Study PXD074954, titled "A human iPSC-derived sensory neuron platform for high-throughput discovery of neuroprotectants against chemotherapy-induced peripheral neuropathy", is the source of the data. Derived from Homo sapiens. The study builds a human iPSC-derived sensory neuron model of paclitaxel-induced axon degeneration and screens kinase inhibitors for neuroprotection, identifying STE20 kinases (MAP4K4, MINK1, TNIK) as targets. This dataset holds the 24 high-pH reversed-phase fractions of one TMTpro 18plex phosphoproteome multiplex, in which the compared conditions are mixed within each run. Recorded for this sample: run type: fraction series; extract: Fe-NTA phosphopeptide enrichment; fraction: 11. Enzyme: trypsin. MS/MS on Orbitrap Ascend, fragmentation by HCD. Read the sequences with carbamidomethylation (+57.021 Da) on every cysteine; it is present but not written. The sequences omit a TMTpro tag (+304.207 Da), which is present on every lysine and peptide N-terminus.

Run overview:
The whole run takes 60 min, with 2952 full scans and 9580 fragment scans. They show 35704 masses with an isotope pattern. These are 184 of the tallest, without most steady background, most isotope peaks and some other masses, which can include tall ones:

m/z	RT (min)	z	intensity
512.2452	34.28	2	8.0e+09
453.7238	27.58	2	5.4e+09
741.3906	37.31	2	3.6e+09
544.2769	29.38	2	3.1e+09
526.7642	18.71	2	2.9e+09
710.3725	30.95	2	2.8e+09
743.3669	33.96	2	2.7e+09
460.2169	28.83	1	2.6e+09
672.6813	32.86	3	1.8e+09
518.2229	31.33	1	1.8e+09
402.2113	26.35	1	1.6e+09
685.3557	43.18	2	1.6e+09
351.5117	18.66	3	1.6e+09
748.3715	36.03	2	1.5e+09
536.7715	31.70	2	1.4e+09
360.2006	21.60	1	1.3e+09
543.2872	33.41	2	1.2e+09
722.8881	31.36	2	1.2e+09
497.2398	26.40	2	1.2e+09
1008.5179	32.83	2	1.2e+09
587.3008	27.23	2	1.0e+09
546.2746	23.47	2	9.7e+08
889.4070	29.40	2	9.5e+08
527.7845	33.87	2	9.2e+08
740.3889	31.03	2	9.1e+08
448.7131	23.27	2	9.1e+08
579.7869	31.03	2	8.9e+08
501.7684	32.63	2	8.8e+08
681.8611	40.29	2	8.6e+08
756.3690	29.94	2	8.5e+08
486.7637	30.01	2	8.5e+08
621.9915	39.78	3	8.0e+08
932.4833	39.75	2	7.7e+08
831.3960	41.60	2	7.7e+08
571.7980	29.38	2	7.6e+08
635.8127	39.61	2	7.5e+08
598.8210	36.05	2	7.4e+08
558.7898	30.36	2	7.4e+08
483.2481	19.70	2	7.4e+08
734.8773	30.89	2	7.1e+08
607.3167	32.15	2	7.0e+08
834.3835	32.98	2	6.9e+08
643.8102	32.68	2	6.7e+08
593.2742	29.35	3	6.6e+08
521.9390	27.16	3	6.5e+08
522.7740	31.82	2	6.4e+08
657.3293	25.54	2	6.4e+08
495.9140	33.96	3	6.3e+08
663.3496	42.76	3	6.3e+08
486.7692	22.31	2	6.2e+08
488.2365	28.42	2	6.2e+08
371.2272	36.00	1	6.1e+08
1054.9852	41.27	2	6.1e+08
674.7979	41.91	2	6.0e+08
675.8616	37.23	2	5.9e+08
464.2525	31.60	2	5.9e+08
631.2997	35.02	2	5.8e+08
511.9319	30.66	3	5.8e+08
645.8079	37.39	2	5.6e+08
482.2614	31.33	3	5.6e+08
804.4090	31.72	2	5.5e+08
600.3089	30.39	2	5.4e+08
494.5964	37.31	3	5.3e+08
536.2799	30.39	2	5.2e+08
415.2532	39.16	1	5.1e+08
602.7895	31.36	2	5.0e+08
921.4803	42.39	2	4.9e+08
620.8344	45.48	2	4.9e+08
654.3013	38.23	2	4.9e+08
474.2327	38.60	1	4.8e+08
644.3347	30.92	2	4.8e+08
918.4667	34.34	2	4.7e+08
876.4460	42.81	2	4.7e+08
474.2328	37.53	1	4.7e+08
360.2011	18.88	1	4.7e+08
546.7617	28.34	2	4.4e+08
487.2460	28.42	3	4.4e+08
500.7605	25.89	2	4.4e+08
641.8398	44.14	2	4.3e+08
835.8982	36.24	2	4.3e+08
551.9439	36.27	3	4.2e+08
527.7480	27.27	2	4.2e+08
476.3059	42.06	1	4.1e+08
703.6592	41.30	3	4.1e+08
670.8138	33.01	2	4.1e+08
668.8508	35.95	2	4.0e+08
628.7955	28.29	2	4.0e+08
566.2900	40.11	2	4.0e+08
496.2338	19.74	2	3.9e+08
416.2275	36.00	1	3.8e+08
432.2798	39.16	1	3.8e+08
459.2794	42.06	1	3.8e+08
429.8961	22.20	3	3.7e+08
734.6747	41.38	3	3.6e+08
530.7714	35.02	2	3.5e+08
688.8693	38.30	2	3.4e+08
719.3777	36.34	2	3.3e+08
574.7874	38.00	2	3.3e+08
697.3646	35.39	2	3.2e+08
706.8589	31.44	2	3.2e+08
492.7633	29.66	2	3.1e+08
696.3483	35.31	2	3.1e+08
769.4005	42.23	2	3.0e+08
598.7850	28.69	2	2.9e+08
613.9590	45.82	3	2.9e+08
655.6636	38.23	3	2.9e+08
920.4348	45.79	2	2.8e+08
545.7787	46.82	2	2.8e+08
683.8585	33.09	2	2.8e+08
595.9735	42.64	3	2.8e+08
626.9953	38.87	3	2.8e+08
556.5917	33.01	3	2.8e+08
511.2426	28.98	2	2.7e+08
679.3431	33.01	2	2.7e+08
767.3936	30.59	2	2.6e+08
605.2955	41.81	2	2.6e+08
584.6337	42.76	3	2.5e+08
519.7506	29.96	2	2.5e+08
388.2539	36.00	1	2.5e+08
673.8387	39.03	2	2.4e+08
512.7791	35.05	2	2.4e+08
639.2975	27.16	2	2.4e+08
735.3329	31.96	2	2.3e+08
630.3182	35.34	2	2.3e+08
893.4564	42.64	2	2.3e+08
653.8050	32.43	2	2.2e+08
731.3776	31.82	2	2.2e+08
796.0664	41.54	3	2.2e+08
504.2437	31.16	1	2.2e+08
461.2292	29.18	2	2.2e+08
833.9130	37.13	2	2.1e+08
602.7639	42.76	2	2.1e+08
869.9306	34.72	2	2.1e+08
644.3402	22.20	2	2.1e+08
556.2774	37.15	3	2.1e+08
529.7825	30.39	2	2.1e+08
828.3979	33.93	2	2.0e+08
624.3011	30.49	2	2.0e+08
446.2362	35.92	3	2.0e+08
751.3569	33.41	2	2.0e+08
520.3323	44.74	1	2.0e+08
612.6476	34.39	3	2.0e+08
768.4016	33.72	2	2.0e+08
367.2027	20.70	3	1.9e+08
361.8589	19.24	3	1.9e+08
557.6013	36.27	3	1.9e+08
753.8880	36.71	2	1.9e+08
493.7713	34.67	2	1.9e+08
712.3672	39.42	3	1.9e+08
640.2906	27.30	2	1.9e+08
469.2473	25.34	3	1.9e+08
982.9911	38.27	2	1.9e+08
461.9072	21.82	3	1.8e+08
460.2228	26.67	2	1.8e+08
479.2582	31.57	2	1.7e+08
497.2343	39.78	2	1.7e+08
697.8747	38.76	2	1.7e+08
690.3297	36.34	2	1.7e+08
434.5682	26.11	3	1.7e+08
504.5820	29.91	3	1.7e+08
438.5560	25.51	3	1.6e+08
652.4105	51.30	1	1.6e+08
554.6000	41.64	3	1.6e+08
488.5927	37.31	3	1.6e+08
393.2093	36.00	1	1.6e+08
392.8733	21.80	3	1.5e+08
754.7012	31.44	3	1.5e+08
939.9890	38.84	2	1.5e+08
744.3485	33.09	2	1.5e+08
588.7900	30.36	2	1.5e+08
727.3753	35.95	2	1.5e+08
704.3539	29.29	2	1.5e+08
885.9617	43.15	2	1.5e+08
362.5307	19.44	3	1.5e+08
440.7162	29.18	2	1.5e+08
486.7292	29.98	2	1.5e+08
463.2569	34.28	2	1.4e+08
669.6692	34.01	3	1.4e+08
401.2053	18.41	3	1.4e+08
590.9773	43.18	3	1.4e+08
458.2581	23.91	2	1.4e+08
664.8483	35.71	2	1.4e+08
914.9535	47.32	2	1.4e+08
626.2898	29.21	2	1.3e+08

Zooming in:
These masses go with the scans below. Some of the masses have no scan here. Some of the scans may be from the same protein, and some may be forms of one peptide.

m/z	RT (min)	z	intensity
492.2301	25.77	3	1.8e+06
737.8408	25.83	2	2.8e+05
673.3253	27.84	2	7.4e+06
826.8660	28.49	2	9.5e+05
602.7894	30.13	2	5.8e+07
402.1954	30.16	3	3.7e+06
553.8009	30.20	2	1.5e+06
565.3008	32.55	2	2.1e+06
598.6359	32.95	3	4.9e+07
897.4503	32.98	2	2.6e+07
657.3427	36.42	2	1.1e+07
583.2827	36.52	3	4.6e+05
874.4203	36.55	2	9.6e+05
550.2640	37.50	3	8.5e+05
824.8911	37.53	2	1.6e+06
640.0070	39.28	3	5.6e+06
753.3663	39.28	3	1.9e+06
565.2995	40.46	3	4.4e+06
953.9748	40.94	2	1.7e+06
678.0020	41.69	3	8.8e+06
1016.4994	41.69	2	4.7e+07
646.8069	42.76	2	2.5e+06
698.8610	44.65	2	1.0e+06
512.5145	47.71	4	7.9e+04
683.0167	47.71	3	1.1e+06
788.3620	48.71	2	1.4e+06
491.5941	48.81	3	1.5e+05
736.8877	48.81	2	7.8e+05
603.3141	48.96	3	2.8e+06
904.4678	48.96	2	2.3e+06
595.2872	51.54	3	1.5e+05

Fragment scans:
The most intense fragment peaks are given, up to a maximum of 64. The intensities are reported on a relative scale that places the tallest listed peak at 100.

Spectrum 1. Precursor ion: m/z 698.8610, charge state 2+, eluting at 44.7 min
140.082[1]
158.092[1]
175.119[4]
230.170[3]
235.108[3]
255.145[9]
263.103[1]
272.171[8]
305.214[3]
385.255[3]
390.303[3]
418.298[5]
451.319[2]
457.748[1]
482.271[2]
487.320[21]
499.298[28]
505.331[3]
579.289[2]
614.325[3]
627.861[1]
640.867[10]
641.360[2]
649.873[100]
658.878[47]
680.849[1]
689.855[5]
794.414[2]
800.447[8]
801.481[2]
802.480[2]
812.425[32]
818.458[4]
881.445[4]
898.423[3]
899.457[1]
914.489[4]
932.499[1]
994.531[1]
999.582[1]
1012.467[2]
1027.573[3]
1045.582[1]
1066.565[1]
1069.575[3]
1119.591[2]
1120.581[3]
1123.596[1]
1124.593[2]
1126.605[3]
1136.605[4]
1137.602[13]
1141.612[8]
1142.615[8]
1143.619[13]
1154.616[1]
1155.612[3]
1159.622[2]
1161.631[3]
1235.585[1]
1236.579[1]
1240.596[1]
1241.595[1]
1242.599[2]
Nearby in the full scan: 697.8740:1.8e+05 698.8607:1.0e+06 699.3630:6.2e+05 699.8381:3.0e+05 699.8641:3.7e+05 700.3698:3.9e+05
Candidate: LS[+79.9663]PTDNLPR, very strong, 98%
Source protein: 2',3'-cyclic-nucleotide 3'-phosphodiesterase (CNP, P09543)
Annotation: 158.092: y1-NH3, 175.119: y1, 255.145: y2-NH3, 272.171: y2, 305.214: whole tag, 385.255: y3, 390.303: a1, 418.298: b1, 482.271: y4-NH3, 487.320: b2-H3PO4, 499.298: y4, 614.325: y5, 649.873: precursor-H3PO4^2, 689.855: precursor-H2O^2, 794.414: y7-H2O, 800.447: b5-H3PO4, 812.425: y7, 881.445: y8-H3PO4, 898.423: b5, 914.489: b6-H3PO4, 1012.467: b6, 1027.573: b7-H3PO4

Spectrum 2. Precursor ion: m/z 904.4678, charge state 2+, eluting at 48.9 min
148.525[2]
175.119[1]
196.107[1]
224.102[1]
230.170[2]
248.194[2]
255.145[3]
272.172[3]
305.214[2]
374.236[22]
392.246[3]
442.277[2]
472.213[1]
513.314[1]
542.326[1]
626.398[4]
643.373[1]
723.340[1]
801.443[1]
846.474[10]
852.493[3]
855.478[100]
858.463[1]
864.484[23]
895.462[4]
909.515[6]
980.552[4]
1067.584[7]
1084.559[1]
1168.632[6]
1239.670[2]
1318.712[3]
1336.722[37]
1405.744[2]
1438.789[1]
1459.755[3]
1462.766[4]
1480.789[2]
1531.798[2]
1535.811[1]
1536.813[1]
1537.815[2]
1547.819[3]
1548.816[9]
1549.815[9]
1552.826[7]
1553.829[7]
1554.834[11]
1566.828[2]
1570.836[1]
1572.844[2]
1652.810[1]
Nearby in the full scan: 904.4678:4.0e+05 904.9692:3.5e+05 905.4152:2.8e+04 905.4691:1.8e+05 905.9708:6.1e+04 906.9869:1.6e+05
Candidate: S[+79.9663]PATSAGPELAGLPR, very strong, 99%
Source protein: RNA-binding protein MEX3A (MEX3A, A1L020)
Annotation: 175.119: y1, 255.145: y2-NH3, 272.172: y2, 305.214: whole tag, 442.277: y4, 472.213: b1, 513.314: y5, 542.326: b3-H3PO4, 626.398: y6, 643.373: b4-H3PO4, 723.340: b4-H2O, 801.443: b6-H3PO4, 852.493: y8, 855.478: precursor-H3PO4^2, 858.463: b7-H3PO4, 895.462: precursor-H2O^2, 909.515: y9, 980.552: y10, 1067.584: y11, 1084.559: b9-H3PO4, 1168.632: y12, 1239.670: y13, 1318.712: y14-H2O, 1336.722: y14, 1438.789: b13-H3PO4

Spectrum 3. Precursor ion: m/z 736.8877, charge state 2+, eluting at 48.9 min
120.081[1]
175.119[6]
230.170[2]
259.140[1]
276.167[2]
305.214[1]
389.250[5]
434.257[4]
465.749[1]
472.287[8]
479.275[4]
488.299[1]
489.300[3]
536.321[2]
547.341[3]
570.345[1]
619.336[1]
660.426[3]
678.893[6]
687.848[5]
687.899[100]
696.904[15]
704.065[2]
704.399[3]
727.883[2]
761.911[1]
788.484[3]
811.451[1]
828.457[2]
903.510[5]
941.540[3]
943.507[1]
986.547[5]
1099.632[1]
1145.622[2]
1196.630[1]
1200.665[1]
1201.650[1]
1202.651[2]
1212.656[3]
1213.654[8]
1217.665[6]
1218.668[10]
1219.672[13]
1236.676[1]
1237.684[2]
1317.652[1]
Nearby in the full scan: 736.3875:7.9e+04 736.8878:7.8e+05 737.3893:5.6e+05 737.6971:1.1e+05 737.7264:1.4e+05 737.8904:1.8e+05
Candidate: ELLQDT[+79.9663]LTR, very strong, 99%
Source protein: Centrosomal protein of 89 kDa (CEP89, Q96ST8)
Annotation: 175.119: y1, 259.140: y2-NH3, 276.167: y2, 305.214: whole tag, 389.250: y3, 434.257: b1, 472.287: y4-H3PO4, 547.341: b2, 660.426: b3, 687.899: precursor-H3PO4^2, 727.883: precursor-H2O^2, 788.484: b4, 828.457: y7-H3PO4, 903.510: b5, 941.540: y8-H3PO4, 986.547: b6-H3PO4, 1099.632: b7-H3PO4

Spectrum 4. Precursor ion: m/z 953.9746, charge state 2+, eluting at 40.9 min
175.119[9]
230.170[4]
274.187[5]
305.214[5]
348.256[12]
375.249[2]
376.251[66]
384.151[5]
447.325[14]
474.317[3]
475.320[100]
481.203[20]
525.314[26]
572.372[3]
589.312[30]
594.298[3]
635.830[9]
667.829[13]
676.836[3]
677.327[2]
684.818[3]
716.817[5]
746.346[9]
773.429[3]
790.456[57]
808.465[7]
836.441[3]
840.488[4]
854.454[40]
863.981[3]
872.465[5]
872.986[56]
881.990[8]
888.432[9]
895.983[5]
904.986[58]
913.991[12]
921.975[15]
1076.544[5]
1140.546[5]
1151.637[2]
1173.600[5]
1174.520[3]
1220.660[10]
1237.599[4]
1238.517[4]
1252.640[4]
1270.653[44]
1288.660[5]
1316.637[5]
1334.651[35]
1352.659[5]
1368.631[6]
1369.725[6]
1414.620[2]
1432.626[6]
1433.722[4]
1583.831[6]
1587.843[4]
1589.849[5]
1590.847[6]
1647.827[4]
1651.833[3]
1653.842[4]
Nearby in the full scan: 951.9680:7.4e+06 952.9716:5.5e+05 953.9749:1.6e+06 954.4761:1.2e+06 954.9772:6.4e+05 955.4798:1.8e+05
Candidate: AVPPGNDPVS[+79.9663]PAM[+15.9949]VR, very strong, 99%
Source protein: Isoform 2 of Ubiquitin carboxyl-terminal hydrolase 19 (USP19, O94966-2) (or a close relative)
Annotation: 175.119: y1, 274.187: y2, 305.214: whole tag, 348.256: a1, 376.251: b1, 384.151: internal PGND, 447.325: a2, 475.320: b2, 481.203: internal PPGND, 525.314: y5-CH4SO, 572.372: b3, 589.312: y5, 667.829: y13-H3PO4^2, 684.818: y13-CH4SO^2, 716.817: y13^2, 840.488: b6, 854.454: y8-H3PO4, 888.432: y8-CH4SO, 904.986: precursor-H3PO4^2, 921.975: precursor-CH4SO^2, 1140.546: y11-H3PO4, 1151.637: b9, 1174.520: y11-CH4SO, 1220.660: b10-H3PO4, 1237.599: y12-H3PO4, 1238.517: y11, 1334.651: y13-H3PO4, 1368.631: y13-CH4SO, 1414.620: y13-H2O, 1432.626: y13, 1433.722: y14-H3PO4

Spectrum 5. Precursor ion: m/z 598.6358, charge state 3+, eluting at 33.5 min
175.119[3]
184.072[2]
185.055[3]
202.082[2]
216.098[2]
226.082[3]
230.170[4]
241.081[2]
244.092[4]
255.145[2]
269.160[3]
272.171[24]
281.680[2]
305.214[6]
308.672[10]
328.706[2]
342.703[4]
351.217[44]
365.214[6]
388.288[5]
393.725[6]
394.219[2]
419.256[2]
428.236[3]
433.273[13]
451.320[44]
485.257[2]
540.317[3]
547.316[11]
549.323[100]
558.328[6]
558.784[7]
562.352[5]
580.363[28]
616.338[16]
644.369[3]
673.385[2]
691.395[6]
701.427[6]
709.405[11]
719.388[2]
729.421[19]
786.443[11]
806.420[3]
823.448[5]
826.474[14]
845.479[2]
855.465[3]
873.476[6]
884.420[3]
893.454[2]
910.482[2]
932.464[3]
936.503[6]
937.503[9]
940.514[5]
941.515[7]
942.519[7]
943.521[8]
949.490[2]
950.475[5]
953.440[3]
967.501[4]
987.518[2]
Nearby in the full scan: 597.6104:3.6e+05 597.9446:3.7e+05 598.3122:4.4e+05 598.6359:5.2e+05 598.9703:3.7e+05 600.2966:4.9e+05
Candidate: QNS[+79.9663]LGSNEEK, very strong, 99%
Source protein: WW domain-binding protein 4 (WBP4, O75554)
Annotation: 281.680: y2-H2O^2, 305.214: whole tag, 433.273: b1, 451.320: y1, 547.316: b2, 562.352: y2-H2O, 580.363: y2, 616.338: b3-H3PO4, 691.395: y3-H2O, 709.405: y3, 729.421: b4-H3PO4, 786.443: b5-H3PO4, 806.420: y4-NH3, 823.448: y4, 873.476: b6-H3PO4, 884.420: b5, 893.454: y5-NH3, 910.482: y5, 949.490: y6-H2O, 950.475: y6-NH3, 953.440: b6-H2O, 967.501: y6, 987.518: b7-H3PO4

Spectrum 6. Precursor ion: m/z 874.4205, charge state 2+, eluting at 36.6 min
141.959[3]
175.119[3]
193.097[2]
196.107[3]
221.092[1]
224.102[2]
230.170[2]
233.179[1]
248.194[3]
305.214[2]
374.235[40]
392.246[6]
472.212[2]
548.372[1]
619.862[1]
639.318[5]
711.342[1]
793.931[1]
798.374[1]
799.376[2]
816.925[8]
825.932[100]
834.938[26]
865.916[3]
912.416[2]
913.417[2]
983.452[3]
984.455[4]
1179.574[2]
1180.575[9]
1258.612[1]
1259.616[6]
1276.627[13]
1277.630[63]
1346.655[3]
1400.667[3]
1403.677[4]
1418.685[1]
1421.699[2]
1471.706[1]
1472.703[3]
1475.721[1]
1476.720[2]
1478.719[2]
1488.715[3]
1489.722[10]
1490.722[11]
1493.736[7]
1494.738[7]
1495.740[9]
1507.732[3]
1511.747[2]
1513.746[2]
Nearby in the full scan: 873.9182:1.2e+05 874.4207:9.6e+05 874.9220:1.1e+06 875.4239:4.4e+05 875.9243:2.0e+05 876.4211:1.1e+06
Candidate: S[+79.9663]PPVANSGSTGFSR, strong, 90%
Source protein: Pleckstrin homology domain-containing family A member 4 (PLEKHA4, Q9H4M7)
Annotation: 175.119: y1, 305.214: whole tag, 472.212: b1, 711.342: y7, 798.374: y8, 912.416: y9, 983.452: y10, 1179.574: y12, 1258.612: y13-H2O, 1276.627: y13

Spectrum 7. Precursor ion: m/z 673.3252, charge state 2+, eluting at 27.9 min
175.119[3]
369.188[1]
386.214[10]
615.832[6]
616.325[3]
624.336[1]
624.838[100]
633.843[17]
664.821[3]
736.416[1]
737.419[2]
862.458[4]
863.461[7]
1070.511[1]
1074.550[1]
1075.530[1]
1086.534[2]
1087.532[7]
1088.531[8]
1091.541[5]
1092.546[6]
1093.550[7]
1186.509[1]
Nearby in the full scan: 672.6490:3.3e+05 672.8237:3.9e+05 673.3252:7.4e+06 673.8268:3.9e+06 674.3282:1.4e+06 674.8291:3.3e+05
Candidate: SSSGLGS[+79.9663]PNR, strong, 85%; or anything else, very weak, 15%
Source protein: CCR4-NOT transcription complex subunit 2 (CNOT2, Q9NZN8)
Annotation: 175.119: y1, 369.188: y3-NH3, 386.214: y3, 624.336: precursor-H3PO4^2, 664.821: precursor-NH3^2, 736.416: b5, 862.458: b7-H3PO4

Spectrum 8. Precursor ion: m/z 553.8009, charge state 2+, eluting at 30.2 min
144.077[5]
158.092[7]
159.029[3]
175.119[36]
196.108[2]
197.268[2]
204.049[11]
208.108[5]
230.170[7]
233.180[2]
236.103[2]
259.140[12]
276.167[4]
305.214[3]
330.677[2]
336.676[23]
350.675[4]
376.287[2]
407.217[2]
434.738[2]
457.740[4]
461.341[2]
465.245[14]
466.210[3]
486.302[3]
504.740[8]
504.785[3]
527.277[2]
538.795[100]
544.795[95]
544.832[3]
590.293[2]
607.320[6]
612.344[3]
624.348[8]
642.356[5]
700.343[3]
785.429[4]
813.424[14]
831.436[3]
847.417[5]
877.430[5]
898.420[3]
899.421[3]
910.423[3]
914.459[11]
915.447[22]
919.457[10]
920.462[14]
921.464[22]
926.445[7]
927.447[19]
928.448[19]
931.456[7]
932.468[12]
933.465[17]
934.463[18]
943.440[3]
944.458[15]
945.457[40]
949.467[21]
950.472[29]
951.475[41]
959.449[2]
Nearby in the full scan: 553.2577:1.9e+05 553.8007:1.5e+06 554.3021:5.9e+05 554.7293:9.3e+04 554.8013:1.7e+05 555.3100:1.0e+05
Candidate: CS[-18.0106]SPLTR, weak, 45%; or CSS[-18.0106]PLTR, weak, 45%
Source protein: PHD finger protein 20-like protein 1 (PHF20L1, A8MW92)
Annotation (top candidate): 158.092: y1-NH3, 175.119: y1, 259.140: y2-NH3, 276.167: y2, 305.214: whole tag, 465.245: b1, 486.302: y4, 544.795: precursor-H2O^2, 624.348: y6-H2O, 642.356: y6, 700.343: b4-H2O, 813.424: b5-H2O, 831.436: b5, 914.459: b6-H2O

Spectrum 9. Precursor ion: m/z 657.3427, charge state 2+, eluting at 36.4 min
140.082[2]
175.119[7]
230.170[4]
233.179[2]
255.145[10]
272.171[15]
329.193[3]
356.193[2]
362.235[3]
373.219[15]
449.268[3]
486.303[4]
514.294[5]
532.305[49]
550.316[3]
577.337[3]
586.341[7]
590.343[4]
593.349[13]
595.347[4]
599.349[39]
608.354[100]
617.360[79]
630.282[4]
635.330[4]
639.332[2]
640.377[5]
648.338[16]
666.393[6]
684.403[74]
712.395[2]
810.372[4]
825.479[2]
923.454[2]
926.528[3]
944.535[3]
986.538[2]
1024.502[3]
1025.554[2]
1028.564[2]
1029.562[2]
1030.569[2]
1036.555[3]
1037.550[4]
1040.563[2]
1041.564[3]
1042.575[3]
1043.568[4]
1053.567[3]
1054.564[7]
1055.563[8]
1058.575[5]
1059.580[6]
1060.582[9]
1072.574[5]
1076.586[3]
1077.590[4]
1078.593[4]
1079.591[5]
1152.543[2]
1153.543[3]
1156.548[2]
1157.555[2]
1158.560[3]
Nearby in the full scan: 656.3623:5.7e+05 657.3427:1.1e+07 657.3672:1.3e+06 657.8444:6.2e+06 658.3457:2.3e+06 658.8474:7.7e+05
Candidate: GST[+79.9663]PTLTPR, very strong, 99%
Source protein: RBPJ-interacting and tubulin-associated protein 1 (RITA1, Q96K30)
Annotation: 175.119: y1, 255.145: y2-NH3, 272.171: y2, 356.193: y3-NH3, 362.235: b1, 373.219: y3, 449.268: b2, 486.303: y4, 532.305: b3-H3PO4, 608.354: precursor-H3PO4^2, 630.282: b3, 648.338: precursor-H2O^2, 666.393: y6-H2O, 684.403: y6, 810.372: b5-H2O, 923.454: b6-H2O, 944.535: b7-H3PO4, 1024.502: b7-H2O

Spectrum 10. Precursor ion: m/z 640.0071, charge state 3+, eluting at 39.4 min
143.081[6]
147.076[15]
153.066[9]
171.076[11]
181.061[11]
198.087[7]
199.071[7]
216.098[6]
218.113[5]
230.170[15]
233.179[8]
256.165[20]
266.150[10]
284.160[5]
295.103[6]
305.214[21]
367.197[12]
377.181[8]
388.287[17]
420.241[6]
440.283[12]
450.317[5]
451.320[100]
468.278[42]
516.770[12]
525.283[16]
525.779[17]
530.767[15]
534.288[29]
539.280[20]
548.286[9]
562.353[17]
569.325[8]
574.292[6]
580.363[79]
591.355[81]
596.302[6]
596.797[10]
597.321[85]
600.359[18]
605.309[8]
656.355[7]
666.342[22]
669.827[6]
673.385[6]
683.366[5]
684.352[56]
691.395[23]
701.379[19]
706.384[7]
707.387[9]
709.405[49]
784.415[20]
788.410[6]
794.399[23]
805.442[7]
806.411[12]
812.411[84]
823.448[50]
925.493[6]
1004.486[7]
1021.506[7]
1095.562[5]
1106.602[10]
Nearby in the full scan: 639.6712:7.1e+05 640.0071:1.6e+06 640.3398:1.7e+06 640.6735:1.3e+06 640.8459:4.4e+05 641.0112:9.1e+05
Candidate: YESQLS[-18.0106]TNEEK, moderate, 65%; or YESQLST[-18.0106]NEEK, very weak, 25%
Source protein: Zinc transporter ZIP6 (SLC39A6, Q13433)
Annotation (top candidate): 143.081: internal S[-18.0106]T-CO, 153.066: internal S[-18.0106]T-H2O, 171.076: internal S[-18.0106]T, 198.087: internal SQ-H2O, 216.098: internal SQ, 266.150: internal LS[-18.0106]T-H2O, 284.160: internal LS[-18.0106]T, 305.214: whole tag, 440.283: a1, 451.320: y1, 468.278: b1, 562.353: y2-H2O, 569.325: a2, 580.363: y2, 597.321: b2, 656.355: a3, 666.342: b3-H2O, 684.352: b3, 691.395: y3-H2O, 709.405: y3, 784.415: a4, 794.399: b4-H2O, 805.442: y4-H2O, 812.411: b4, 823.448: y4, 925.493: b5, 1095.562: b7, 1106.602: y7

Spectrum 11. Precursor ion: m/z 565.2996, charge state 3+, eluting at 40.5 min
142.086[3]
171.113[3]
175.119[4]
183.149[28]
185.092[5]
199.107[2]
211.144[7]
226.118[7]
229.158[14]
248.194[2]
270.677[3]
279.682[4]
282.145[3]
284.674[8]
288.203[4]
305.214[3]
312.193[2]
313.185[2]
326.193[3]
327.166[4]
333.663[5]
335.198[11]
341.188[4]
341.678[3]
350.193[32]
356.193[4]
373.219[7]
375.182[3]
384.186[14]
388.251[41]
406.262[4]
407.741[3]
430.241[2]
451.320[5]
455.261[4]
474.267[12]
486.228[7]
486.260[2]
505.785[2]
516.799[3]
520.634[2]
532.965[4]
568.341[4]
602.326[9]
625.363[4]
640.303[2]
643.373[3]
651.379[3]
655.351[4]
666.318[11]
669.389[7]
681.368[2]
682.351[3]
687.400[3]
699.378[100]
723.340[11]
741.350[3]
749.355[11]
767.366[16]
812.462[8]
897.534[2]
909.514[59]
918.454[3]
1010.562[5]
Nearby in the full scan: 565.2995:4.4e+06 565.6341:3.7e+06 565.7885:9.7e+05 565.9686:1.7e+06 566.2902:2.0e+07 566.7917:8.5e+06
Candidate: T[+79.9663]PTTPLPQTPTR, very strong, 99%
Source protein: Fibroblast growth factor receptor substrate 2 (FRS2, Q8WU20)
Annotation: 171.113: internal PT-CO, 175.119: y1, 183.149: internal PL-CO, 199.107: internal PT, 211.144: internal PL, 226.118: internal PQ, 305.214: whole tag, 312.193: internal TPL, 327.166: internal PQT, 341.188: y6-H2O^2, 341.678: y6-NH3^2, 350.193: y6^2, 356.193: y3-NH3, 373.219: y3, 455.261: y8^2, 474.267: y4, 486.228: b1, 505.785: y9^2, 602.326: y5, 666.318: b3-H2O, 681.368: y6-H2O, 682.351: y6-NH3, 687.400: b4-H3PO4, 699.378: y6, 767.366: b4-H2O, 812.462: y7, 897.534: b6-H3PO4, 909.514: y8, 1010.562: y9

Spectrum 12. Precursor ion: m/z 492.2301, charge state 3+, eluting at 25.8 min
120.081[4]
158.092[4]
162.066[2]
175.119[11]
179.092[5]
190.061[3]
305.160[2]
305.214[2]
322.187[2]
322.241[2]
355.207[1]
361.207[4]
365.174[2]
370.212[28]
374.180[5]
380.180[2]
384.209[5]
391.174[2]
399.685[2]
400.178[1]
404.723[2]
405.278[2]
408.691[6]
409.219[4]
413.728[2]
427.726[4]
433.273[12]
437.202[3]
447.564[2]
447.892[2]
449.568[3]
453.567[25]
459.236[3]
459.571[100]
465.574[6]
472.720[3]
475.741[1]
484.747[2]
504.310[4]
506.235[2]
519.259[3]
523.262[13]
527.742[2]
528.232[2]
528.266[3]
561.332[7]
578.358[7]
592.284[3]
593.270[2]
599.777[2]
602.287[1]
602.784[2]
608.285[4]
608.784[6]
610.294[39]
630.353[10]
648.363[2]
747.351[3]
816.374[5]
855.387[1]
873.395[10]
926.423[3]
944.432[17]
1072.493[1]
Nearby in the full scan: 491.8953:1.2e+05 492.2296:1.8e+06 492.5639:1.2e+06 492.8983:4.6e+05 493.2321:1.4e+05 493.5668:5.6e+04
Candidate: QAGS[+79.9663]HSNSFR, very strong, 99%
Source protein: Receptor-type tyrosine-protein phosphatase alpha (PTPRA, P18433)
Annotation: 120.081: F immonium, 158.092: y1-NH3, 175.119: y1, 305.160: y2-NH3, 305.214: whole tag, 322.187: y2, 365.174: y6-H2O^2, 374.180: y6^2, 384.209: b5-H3PO4^2, 405.278: a1, 408.691: y7-H3PO4^2, 409.219: y3, 427.726: b6-H3PO4^2, 433.273: b1, 437.202: y8-H3PO4^2, 459.571: precursor-H3PO4^3, 472.720: y9-H3PO4^2, 484.747: b7-H3PO4^2, 504.310: b2, 506.235: y4-NH3, 523.262: y4, 528.266: b8-H3PO4^2, 561.332: b3, 592.284: y5-H2O, 593.270: y5-NH3, 610.294: y5, 630.353: b4-H3PO4, 747.351: y6, 816.374: y7-H3PO4, 873.395: y8-H3PO4, 944.432: y9-H3PO4

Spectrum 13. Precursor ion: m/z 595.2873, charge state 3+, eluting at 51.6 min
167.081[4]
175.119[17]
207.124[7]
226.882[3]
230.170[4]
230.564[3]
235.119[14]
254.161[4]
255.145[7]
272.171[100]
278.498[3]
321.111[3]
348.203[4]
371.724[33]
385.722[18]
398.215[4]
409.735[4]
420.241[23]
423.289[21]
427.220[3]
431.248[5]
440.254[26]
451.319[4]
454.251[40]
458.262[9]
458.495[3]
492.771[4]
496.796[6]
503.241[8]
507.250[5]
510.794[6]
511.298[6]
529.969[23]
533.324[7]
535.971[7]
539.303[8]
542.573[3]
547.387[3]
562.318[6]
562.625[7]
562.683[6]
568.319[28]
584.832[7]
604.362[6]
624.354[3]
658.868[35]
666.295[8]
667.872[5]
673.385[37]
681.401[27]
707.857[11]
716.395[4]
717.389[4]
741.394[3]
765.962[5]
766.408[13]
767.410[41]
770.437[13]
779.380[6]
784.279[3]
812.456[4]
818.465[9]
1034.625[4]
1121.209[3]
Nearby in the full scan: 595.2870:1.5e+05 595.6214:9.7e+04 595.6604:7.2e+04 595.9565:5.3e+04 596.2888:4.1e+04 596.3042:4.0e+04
Candidate: DLAS[+79.9663]PHLGLGS[+79.9663]PR, very strong, 99%
Source protein: Pleckstrin homology domain-containing family A member 4 (PLEKHA4, Q9H4M7)
Annotation: 175.119: y1, 207.124: internal PH-CO, 235.119: internal PH, 254.161: y2-H2O, 255.145: y2-NH3, 272.171: y2, 348.203: internal PHL, 398.215: y4-H3PO4, 409.735: y8-H3PO4^2, 420.241: b1, 454.251: b6-H3PO4^2, 458.262: y9-H3PO4^2, 503.241: b6^2, 507.250: y9^2, 510.794: b7-H3PO4^2, 511.298: y5-H3PO4, 533.324: b2, 539.303: b8-H3PO4^2, 562.625: precursor-H3PO4^3, 568.319: y6-H3PO4, 604.362: b3, 624.354: b10-H3PO4^2, 666.295: y6, 673.385: b4-H3PO4, 681.401: y7-H3PO4, 707.857: b11-H3PO4^2, 770.437: b5-H3PO4, 779.380: y7, 818.465: y8-H3PO4

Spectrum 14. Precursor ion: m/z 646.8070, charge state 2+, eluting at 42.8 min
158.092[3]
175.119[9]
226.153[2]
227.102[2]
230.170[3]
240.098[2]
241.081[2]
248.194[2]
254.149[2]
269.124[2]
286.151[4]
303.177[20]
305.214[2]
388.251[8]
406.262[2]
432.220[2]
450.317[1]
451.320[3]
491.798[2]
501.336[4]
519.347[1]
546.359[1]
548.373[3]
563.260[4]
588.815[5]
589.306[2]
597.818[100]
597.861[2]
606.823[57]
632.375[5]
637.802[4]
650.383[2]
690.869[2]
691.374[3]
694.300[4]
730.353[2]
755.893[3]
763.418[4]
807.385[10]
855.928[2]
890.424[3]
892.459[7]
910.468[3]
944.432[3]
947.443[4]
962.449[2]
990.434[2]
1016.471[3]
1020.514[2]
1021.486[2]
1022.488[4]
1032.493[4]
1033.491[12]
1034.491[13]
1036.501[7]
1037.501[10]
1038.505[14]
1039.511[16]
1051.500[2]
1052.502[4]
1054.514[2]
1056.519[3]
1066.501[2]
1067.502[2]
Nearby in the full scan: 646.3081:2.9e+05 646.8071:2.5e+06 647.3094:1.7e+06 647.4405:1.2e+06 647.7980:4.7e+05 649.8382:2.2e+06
Candidate: T[+79.9663]LMMEQR, very strong, 99%
Source protein: Solute carrier family 12 member 4 (SLC12A4, Q9UP95) (or a close relative)
Annotation: 158.092: y1-NH3, 175.119: y1, 286.151: y2-NH3, 303.177: y2, 305.214: whole tag, 432.220: y3, 501.336: b2-H3PO4, 563.260: y4, 597.818: precursor-H3PO4^2, 632.375: b3-H3PO4, 637.802: precursor-H2O^2, 694.300: y5, 730.353: b3, 763.418: b4-H3PO4, 807.385: y6, 892.459: b5-H3PO4, 990.434: b5, 1020.514: b6-H3PO4

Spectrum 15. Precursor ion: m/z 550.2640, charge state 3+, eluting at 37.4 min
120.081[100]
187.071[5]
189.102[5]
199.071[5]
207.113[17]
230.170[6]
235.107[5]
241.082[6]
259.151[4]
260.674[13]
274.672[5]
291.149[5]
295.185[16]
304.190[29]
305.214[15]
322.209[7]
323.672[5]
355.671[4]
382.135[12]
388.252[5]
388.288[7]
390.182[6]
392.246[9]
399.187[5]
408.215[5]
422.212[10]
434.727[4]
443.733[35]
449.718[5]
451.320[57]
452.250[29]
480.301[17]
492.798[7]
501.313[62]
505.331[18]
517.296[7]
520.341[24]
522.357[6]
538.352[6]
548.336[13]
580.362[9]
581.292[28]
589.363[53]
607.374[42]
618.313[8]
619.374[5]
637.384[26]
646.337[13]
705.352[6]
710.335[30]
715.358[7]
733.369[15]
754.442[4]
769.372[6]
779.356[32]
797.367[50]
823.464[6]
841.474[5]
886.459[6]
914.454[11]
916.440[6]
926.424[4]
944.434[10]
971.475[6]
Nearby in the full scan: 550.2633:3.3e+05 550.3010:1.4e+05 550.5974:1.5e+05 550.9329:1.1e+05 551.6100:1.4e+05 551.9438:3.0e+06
Candidate: M[+15.9949]EESFSS[+79.9663]K, strong, 95%
Source protein: Lamina-associated polypeptide 2, isoforms beta/gamma (TMPO, P42167)
Annotation: 120.081: F immonium, 207.113: internal SF-CO, 235.107: internal SF, 260.674: y2-H3PO4^2, 304.190: y3-H3PO4^2, 305.214: whole tag, 451.320: y1, 452.250: b1, 517.296: b2-CH4SO, 520.341: y2-H3PO4, 581.292: b2, 607.374: y3-H3PO4, 618.313: y2, 646.337: b3-CH4SO, 705.352: y3, 710.335: b3, 733.369: b4-CH4SO, 754.442: y4-H3PO4, 769.372: a4, 779.356: b4-H2O, 797.367: b4, 841.474: y5-H3PO4, 916.440: a5, 926.424: b5-H2O, 944.434: b5

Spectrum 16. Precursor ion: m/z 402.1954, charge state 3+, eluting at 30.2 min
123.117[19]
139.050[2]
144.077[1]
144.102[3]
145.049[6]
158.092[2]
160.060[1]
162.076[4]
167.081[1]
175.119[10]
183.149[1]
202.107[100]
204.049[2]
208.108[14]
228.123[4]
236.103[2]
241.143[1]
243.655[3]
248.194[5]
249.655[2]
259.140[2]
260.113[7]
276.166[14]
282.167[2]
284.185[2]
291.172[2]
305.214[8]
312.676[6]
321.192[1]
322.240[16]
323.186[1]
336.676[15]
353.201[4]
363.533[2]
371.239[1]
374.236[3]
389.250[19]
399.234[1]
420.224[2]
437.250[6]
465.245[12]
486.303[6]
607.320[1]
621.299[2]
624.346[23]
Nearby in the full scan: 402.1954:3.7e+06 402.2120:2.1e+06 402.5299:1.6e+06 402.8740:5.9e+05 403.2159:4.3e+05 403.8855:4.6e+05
Candidate: CSS[+79.9663]PLTR, moderate, 75%; or CS[+79.9663]SPLTR, very weak, 20%
Source protein: PHD finger protein 20-like protein 1 (PHF20L1, A8MW92)
Annotation (top candidate): 158.092: y1-NH3, 175.119: y1, 243.655: y4^2, 259.140: y2-NH3, 276.166: y2, 305.214: whole tag, 371.239: y3-H2O, 389.250: y3, 437.250: a1, 465.245: b1, 486.303: y4, 621.299: b3-H3PO4

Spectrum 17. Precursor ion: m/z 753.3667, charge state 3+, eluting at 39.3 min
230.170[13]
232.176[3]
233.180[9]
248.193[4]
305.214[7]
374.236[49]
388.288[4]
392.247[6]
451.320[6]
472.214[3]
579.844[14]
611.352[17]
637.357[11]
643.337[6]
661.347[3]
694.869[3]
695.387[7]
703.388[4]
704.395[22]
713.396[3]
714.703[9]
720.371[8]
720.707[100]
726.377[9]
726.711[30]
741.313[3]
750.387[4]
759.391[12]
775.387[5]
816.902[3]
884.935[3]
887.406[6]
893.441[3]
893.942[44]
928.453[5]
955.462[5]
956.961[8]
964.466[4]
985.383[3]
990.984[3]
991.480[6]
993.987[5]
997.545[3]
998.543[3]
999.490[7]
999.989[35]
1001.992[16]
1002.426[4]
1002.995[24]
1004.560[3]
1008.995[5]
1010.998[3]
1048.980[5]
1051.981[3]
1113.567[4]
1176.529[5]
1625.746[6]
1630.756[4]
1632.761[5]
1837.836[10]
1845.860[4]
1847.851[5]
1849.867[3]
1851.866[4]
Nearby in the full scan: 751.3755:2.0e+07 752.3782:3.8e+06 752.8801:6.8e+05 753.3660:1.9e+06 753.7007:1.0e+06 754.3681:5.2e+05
Candidate: S[+79.9663]PGDEDDKDCK, very strong, 99%
Source protein: Hepatoma-derived growth factor-related protein 3 (HDGFL3, Q9Y3E1)
Annotation: 305.214: whole tag, 451.320: y1, 472.214: b1, 579.844: y4^2, 611.352: y2, 637.357: y5^2, 643.337: b4-H3PO4, 694.869: y6^2, 720.707: precursor-H3PO4^3, 726.377: y3, 741.313: b4, 750.387: y7-H2O^2, 759.391: y7^2, 775.387: b9-H3PO4^2, 816.902: y8^2, 884.935: y10-H2O^2, 887.406: b6-H3PO4, 893.942: y10^2, 985.383: b6, 1002.426: b7-H3PO4

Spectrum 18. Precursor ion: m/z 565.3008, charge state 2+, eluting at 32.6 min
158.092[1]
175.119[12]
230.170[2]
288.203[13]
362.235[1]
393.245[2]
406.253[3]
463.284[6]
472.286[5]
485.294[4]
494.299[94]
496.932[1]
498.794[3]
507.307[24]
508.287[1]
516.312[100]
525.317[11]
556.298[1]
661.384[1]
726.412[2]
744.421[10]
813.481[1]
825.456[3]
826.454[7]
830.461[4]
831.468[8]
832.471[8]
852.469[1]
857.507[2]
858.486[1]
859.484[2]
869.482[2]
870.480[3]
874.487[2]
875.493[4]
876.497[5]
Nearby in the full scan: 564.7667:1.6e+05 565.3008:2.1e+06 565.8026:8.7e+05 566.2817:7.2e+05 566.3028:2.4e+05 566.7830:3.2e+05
Candidate: GTPTT[+79.9663]LR, strong, 90%
Source protein: Delta-like protein 1 (DLL1, O00548)
Annotation: 158.092: y1-NH3, 175.119: y1, 288.203: y2, 362.235: b1, 463.284: b2, 472.286: y4-H3PO4, 516.312: precursor-H3PO4^2, 556.298: precursor-H2O^2, 661.384: b4, 744.421: b5-H3PO4, 857.507: b6-H3PO4

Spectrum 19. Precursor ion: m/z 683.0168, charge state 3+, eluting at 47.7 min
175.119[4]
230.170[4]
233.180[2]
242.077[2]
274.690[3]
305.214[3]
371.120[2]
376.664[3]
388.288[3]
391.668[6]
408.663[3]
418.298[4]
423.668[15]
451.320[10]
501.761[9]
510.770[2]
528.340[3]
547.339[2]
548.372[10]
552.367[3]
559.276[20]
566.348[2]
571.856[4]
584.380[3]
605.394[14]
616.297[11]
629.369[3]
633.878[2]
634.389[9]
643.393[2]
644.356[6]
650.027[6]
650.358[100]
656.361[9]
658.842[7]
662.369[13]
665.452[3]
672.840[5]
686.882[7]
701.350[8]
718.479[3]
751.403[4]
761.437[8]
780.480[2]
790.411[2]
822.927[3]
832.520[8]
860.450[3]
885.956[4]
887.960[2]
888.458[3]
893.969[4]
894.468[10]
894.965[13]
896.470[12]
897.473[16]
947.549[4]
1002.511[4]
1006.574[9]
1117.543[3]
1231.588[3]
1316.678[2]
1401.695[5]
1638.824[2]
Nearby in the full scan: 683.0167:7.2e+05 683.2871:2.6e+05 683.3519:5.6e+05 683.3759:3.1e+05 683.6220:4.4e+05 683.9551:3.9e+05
Candidate: LS[+79.9663]RDEDDNLGPK, very strong, 99%
Source protein: Fibroblast growth factor receptor substrate 2 (FRS2, Q8WU20)
Annotation: 274.690: y2^2, 305.214: whole tag, 418.298: b1, 451.320: y1, 501.761: b6-H3PO4^2, 548.372: y2, 559.276: b7-H3PO4^2, 605.394: y3, 616.297: b8-H3PO4^2, 650.358: precursor-H3PO4^3, 672.840: b9-H3PO4^2, 701.350: b10-H3PO4^2, 718.479: y4, 832.520: y5, 947.549: y6, 1002.511: b6-H3PO4, 1117.543: b7-H3PO4, 1231.588: b8-H3PO4, 1401.695: b10-H3PO4

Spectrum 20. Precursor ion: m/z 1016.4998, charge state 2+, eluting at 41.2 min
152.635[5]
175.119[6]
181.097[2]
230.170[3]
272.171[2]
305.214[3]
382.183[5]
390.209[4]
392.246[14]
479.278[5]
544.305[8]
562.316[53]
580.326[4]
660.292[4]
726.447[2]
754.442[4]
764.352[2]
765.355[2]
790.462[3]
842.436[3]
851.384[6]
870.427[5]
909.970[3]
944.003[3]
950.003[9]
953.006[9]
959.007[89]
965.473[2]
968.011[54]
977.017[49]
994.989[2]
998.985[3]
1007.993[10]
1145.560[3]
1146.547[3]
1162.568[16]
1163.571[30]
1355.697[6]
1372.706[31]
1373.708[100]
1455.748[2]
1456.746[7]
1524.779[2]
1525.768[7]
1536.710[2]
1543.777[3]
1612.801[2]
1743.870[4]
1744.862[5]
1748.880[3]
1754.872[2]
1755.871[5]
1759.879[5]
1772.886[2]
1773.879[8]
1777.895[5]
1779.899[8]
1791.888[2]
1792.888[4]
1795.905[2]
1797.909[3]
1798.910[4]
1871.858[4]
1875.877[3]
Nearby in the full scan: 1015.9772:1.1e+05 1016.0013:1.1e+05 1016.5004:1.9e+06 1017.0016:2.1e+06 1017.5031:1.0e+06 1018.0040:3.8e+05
Candidate: SST[+79.9663]PLPTISSSAENTR, very strong, 99%
Source protein: Lamina-associated polypeptide 2, isoforms beta/gamma (TMPO, P42167)
Annotation: 175.119: y1, 305.214: whole tag, 390.209: y3, 392.246: b1, 479.278: b2, 562.316: b3-H3PO4, 660.292: b3, 764.352: y7, 842.436: a5, 851.384: y8, 870.427: b5, 1007.993: precursor-NH3^2, 1162.568: y11, 1372.706: y13, 1455.748: y14-H3PO4

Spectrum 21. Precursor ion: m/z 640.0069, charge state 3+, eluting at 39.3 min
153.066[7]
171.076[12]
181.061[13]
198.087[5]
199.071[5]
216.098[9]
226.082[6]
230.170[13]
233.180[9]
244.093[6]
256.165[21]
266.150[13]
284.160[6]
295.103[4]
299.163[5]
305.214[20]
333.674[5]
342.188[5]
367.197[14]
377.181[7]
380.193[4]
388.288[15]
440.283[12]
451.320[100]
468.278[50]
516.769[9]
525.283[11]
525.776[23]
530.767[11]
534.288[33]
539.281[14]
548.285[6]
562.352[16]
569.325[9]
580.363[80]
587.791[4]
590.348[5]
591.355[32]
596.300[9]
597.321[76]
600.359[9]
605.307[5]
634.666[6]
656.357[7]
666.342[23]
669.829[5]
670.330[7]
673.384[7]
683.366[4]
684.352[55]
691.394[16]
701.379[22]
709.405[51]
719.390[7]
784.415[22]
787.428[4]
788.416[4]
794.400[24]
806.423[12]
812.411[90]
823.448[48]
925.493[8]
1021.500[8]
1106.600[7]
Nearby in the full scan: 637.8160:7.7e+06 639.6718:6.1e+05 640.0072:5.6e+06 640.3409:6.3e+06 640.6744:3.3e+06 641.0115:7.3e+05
Candidate: unassigned

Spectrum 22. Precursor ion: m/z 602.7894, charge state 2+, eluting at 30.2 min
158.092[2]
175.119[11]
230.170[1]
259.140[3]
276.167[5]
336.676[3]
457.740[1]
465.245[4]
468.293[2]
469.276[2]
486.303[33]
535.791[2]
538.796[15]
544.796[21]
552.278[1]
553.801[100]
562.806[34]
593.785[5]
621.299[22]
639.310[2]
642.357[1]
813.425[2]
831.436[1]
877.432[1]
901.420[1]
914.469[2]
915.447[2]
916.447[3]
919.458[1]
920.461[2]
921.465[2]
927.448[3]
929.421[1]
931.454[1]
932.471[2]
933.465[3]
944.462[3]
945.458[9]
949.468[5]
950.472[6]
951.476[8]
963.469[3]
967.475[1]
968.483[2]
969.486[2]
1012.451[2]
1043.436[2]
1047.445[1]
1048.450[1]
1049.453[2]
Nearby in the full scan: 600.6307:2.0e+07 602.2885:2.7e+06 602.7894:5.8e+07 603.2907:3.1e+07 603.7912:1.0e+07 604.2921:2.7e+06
Candidate: CSS[+79.9663]PLTR, very strong, 99%
Source protein: PHD finger protein 20-like protein 1 (PHF20L1, A8MW92)
Annotation: 158.092: y1-NH3, 175.119: y1, 259.140: y2-NH3, 276.167: y2, 465.245: b1, 468.293: y4-H2O, 469.276: y4-NH3, 486.303: y4, 552.278: b2, 553.801: precursor-H3PO4^2, 593.785: precursor-H2O^2, 621.299: b3-H3PO4, 642.357: y6-H3PO4, 831.436: b5-H3PO4, 901.420: a5, 929.421: b5, 1012.451: b6-H2O

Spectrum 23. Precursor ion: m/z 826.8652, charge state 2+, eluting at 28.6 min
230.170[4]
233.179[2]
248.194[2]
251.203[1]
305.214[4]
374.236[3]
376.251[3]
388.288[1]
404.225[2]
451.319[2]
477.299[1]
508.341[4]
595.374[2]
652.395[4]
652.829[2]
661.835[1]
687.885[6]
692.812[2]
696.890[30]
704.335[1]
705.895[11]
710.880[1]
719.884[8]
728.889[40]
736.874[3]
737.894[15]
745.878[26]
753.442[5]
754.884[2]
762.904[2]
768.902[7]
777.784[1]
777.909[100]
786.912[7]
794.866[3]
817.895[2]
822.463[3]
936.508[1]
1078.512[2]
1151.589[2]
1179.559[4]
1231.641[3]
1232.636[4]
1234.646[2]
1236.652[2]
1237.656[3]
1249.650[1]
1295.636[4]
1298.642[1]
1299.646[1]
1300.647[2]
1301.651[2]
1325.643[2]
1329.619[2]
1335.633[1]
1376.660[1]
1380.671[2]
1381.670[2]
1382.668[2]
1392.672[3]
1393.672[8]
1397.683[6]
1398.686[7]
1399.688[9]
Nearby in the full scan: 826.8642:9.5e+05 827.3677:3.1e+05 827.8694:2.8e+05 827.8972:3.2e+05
Candidate: S[+79.9663]M[+15.9949]NS[+79.9663]TGSGK, strong, 90%
Source protein: Protein ITPRID2 (ITPRID2, P28290)
Annotation: 305.214: whole tag, 451.319: y1, 508.341: y2, 595.374: y3, 652.395: y4, 753.442: y5, 794.866: precursor-CH4SO^2, 822.463: y6-H3PO4, 936.508: y7-H3PO4

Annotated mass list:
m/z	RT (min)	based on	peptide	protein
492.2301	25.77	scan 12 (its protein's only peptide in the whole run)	QAGS[+79.9663]HSNSFR	PTPRA (rests on one peptide)
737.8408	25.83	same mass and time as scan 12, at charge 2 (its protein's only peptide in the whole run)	QAGS[+79.9663]HSNSFR	PTPRA (rests on one peptide)
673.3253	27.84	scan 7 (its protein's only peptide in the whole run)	SSSGLGS[+79.9663]PNR	CNOT2 (rests on one peptide)
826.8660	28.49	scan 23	S[+79.9663]M[+15.9949]NS[+79.9663]TGSGK	ITPRID2
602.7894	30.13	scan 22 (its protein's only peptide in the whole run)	CSS[+79.9663]PLTR	PHF20L1 (rests on one peptide)
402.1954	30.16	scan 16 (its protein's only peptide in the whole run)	CSS[+79.9663]PLTR (site uncertain)	PHF20L1 (rests on one peptide)
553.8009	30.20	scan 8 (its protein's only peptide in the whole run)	CS[-18.0106]SPLTR (site uncertain)	PHF20L1 (rests on one peptide)
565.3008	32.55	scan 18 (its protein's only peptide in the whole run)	GTPTT[+79.9663]LR	DLL1 (rests on one peptide)
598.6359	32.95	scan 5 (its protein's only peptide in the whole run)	QNS[+79.9663]LGSNEEK	WBP4 (rests on one peptide)
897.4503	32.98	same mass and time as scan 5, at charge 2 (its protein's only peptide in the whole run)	QNS[+79.9663]LGSNEEK	WBP4 (rests on one peptide)
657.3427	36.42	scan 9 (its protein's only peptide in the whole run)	GST[+79.9663]PTLTPR	RITA1 (rests on one peptide)
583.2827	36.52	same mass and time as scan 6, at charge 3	S[+79.9663]PPVANSGSTGFSR	PLEKHA4
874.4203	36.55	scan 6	S[+79.9663]PPVANSGSTGFSR	PLEKHA4
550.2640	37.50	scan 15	M[+15.9949]EESFSS[+79.9663]K	TMPO
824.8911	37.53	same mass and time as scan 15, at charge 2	M[+15.9949]EESFSS[+79.9663]K	TMPO
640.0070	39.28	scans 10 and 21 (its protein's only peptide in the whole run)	YESQLS[-18.0106]TNEEK (site uncertain)	SLC39A6 (rests on one peptide)
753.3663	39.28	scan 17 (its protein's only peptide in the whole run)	S[+79.9663]PGDEDDKDCK	HDGFL3 (rests on one peptide)
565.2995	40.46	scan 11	T[+79.9663]PTTPLPQTPTR	FRS2
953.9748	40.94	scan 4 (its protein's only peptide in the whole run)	AVPPGNDPVS[+79.9663]PAM[+15.9949]VR	USP19 (or a close relative) (rests on one peptide)
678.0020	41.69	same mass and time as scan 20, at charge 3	SST[+79.9663]PLPTISSSAENTR	TMPO
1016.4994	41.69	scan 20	SST[+79.9663]PLPTISSSAENTR	TMPO
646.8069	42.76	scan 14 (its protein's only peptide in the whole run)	T[+79.9663]LMMEQR	SLC12A4 (or a close relative) (rests on one peptide)
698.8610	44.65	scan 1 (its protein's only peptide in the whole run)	LS[+79.9663]PTDNLPR	CNP (rests on one peptide)
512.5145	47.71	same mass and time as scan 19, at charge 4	LS[+79.9663]RDEDDNLGPK	FRS2
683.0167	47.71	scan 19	LS[+79.9663]RDEDDNLGPK	FRS2
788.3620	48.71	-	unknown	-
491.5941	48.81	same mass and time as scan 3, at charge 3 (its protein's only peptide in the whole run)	ELLQDT[+79.9663]LTR	CEP89 (rests on one peptide)
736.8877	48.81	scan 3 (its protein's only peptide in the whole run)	ELLQDT[+79.9663]LTR	CEP89 (rests on one peptide)
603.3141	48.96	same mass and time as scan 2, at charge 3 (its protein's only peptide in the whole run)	S[+79.9663]PATSAGPELAGLPR	MEX3A (rests on one peptide)
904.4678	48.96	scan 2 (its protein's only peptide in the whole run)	S[+79.9663]PATSAGPELAGLPR	MEX3A (rests on one peptide)
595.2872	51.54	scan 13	DLAS[+79.9663]PHLGLGS[+79.9663]PR	PLEKHA4

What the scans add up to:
- Scans 6 and 13: 2 peptides of Pleckstrin homology domain-containing family A member 4 (PLEKHA4, Q9H4M7). These scans cover residues 549-561 and 723-736 of its 779 residues.
- Scans 11 and 19: 2 peptides of Fibroblast growth factor receptor substrate 2 (FRS2, Q8WU20). These scans cover residues 364-375 and 455-466 of its 508 residues.
- Scans 15 and 20: 2 peptides of Lamina-associated polypeptide 2, isoforms beta/gamma (TMPO, P42167). These scans cover residues 158-173 and 382-389 of its 454 residues.